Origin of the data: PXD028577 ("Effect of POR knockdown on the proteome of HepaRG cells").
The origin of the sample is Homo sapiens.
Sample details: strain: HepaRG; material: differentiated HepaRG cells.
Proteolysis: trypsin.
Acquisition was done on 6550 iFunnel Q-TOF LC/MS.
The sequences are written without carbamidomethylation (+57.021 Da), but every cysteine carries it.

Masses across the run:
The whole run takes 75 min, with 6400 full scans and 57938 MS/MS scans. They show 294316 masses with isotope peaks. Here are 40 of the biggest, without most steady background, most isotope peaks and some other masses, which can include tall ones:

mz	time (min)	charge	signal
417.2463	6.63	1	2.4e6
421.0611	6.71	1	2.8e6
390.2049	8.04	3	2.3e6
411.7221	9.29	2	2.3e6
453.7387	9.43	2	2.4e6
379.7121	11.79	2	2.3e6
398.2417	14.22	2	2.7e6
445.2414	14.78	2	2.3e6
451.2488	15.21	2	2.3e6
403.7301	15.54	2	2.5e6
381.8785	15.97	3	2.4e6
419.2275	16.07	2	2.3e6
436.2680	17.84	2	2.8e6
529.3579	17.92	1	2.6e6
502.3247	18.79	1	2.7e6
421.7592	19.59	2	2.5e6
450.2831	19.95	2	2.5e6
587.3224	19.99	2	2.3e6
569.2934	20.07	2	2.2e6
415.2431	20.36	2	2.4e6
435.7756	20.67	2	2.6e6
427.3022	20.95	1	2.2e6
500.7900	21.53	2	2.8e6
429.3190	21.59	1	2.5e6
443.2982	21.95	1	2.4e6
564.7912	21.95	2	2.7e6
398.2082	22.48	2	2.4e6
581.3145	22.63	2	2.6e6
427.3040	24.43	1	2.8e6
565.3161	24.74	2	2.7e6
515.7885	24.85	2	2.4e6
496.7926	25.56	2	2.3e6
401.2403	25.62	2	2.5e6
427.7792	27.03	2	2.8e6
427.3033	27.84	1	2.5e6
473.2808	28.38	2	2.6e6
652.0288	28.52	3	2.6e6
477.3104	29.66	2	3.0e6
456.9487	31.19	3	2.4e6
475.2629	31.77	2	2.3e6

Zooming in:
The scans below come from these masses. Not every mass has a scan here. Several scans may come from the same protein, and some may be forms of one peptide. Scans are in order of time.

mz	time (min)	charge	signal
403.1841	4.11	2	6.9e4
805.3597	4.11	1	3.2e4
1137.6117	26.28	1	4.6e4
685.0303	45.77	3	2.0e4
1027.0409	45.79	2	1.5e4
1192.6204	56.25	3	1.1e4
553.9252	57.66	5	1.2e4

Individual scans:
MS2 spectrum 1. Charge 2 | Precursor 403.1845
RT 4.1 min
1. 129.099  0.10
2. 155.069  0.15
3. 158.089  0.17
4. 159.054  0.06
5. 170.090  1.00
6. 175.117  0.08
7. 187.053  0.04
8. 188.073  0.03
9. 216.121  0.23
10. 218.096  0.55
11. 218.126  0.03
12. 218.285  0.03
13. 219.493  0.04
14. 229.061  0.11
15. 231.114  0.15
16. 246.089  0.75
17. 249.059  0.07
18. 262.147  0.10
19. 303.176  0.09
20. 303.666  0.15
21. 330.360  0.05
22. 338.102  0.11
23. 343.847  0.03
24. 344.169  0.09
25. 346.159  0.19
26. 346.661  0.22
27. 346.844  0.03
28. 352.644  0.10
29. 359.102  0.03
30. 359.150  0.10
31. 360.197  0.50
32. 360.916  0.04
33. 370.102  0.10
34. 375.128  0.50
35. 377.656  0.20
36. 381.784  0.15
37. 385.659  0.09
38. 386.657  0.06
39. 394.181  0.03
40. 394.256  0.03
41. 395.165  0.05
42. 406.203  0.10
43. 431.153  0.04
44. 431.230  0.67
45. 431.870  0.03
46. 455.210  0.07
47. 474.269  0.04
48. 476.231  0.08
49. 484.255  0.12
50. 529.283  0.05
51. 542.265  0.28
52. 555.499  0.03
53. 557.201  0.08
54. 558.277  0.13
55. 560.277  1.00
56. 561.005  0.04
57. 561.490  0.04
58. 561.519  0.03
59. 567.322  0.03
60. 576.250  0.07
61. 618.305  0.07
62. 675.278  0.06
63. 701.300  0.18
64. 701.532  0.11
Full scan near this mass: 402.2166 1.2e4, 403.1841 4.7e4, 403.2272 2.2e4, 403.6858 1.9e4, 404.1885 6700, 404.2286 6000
Possible sequences:
  NMEAGAGR 0.99
From: Triokinase/FMN cyclase (TKFC, Q3LXA3)
What each peak is:
- y(1)-NH3, 158.09
- y(1), 175.12
- y(5)++, 216.12
- a(2), 218.10
- b(2)-NH3, 229.06
- b(2), 246.09
- y(3), 303.18
- y(7)++, 346.16
- y(4), 360.20
- b(3), 375.13
- p-H2O++, 394.18
- y(5), 431.23
- y(6)-H2O, 542.27
- b(6)-NH3, 557.20
- y(6), 560.28

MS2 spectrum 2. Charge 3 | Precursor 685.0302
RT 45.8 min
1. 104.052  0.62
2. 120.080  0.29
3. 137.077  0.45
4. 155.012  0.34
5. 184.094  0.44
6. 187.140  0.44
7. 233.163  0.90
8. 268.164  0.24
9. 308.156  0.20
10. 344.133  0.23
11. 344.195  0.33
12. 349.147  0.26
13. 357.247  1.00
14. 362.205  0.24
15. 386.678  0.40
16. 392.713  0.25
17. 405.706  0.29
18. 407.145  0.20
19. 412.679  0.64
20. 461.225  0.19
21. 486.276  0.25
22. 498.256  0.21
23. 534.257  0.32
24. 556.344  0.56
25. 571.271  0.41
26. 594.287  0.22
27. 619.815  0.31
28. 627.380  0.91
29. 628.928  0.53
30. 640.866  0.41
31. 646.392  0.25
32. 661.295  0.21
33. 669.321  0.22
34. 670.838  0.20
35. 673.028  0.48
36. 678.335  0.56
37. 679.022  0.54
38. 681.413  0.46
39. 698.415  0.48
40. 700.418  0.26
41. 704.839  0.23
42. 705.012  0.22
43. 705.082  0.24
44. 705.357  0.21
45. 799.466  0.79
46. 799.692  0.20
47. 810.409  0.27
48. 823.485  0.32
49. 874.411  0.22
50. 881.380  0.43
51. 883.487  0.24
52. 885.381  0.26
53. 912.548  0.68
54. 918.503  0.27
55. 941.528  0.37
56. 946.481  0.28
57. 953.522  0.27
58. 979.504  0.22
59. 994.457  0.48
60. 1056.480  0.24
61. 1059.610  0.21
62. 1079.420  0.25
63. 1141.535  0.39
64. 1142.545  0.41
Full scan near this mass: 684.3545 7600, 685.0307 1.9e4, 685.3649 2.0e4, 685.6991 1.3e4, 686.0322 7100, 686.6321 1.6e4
Possible sequences:
  MGGSSGALYGLFLTAAAQPLK 0.90
From: Triokinase/FMN cyclase (TKFC, Q3LXA3)
What each peak is:
- immonium M, 104.05
- immonium F, 120.08
- internal-FLT-H2O, 344.20
- y(3), 357.25
- internal-FLT, 362.21
- y(5), 556.34
- y(6), 627.38
- b(8), 661.30
- p-H2O+++, 679.02
- y(7), 698.42
- y(8), 799.47
- b(10), 881.38
- y(9), 912.55
- b(11), 994.46
- y(10), 1059.61
- b(12), 1141.54
- b(12) isotope, 1142.55

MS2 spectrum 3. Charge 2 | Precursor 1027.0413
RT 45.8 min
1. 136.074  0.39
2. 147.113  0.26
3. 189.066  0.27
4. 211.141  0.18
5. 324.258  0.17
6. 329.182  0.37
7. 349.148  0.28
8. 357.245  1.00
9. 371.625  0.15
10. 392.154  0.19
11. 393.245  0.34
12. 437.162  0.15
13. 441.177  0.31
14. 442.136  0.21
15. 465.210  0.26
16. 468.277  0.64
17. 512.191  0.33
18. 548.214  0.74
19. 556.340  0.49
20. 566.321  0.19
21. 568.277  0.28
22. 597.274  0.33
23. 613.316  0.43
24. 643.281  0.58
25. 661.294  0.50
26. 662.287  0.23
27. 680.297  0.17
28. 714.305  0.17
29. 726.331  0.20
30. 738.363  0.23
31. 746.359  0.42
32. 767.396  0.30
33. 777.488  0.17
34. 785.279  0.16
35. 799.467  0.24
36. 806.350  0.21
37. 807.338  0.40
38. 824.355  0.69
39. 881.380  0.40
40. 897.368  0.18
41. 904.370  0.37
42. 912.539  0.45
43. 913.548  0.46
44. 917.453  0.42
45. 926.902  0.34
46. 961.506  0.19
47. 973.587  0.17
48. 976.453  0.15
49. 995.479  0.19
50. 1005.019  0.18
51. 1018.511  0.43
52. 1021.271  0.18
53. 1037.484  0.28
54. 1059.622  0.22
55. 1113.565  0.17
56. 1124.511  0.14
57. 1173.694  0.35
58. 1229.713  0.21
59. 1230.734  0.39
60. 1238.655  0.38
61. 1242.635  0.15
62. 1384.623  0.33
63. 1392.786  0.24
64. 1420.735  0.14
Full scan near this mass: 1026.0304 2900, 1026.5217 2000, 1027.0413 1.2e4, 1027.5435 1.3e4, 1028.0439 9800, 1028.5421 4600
The same neutral mass as scan 2, in a different charge state and at about the same time. Recurring here: scan 2's b(8), b(10), y(3), y(5), y(8), y(9) and y(10).
Possible sequences:
  MGGSSGALYGLFLTAAAQPLK 0.99
From: Triokinase/FMN cyclase (TKFC, Q3LXA3)
What each peak is:
- immonium Y, 136.07
- y(1), 147.11
- b(2), 189.07
- internal-PL, 211.14
- internal-SGAL, 329.18
- y(3), 357.25
- y(4)-NH3, 468.28
- b(7), 548.21
- y(5), 556.34
- b(8)-H2O, 643.28
- b(8), 661.29
- y(8), 799.47
- b(9)-H2O, 806.35
- b(9), 824.36
- b(10), 881.38
- y(9), 912.54
- y(9) isotope, 913.55
- y(20)++, 961.51
- b(11)-H2O, 976.45
- p-NH3++, 1018.51
- y(10), 1059.62
- y(12), 1229.71
- y(13), 1392.79

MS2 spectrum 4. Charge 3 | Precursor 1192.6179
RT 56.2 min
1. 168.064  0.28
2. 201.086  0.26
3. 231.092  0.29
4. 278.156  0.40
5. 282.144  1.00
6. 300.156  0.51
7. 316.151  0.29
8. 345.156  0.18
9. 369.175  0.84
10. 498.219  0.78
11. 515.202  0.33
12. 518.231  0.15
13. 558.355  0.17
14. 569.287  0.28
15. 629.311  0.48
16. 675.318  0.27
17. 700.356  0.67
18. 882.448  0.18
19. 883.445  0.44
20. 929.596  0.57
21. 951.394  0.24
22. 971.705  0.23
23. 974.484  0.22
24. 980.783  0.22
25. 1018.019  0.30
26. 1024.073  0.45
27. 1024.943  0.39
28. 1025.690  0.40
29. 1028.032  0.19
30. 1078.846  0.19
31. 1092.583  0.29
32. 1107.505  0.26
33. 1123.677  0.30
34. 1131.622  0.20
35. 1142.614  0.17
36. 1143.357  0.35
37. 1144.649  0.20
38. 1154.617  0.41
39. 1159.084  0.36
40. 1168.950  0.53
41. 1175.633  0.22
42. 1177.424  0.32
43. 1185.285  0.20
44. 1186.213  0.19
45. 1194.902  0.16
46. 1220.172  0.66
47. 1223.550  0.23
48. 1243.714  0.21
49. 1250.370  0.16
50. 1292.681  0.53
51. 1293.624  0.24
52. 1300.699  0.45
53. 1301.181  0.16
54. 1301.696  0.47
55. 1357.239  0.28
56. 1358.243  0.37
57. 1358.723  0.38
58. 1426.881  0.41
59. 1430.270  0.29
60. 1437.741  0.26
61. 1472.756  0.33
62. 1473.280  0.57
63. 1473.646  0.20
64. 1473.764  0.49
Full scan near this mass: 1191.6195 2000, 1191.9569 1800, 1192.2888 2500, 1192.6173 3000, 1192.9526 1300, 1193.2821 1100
Possible sequences: unassigned

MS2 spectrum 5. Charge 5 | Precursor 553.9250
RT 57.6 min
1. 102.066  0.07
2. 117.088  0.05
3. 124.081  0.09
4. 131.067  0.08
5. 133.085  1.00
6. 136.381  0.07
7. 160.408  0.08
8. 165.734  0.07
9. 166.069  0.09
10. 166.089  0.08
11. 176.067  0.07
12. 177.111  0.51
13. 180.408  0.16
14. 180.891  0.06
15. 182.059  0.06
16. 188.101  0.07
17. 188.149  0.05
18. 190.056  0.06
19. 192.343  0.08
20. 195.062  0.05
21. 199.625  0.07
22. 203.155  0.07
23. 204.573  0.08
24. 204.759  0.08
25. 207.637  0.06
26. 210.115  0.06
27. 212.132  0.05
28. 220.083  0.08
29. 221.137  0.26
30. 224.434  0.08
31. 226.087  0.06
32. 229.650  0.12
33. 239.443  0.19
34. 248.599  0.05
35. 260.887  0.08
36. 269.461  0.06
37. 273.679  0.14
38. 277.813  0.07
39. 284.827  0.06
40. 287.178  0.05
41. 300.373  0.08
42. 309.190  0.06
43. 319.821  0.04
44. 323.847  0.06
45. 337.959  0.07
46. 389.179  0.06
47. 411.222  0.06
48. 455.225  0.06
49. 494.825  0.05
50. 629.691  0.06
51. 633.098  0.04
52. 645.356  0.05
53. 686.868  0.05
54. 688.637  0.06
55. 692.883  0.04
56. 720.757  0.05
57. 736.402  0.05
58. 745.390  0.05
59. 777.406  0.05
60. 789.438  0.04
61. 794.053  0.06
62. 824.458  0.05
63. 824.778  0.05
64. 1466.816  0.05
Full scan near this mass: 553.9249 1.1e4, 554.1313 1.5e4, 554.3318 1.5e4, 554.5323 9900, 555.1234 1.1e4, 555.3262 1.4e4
Possible sequences: no peptide assigned

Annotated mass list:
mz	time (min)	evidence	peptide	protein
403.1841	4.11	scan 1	NMEAGAGR	TKFC
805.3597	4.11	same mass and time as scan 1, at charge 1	NMEAGAGR	TKFC
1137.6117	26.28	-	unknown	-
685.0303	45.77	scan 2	MGGSSGALYGLFLTAAAQPLK	TKFC
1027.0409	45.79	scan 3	MGGSSGALYGLFLTAAAQPLK	TKFC
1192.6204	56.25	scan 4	unknown	-
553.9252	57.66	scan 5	unknown	-

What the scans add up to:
- Scans 1, 2 and 3: 2 peptides of Triokinase/FMN cyclase (TKFC, Q3LXA3). These scans cover residues 443-463 and 536-543 of its 575 residues.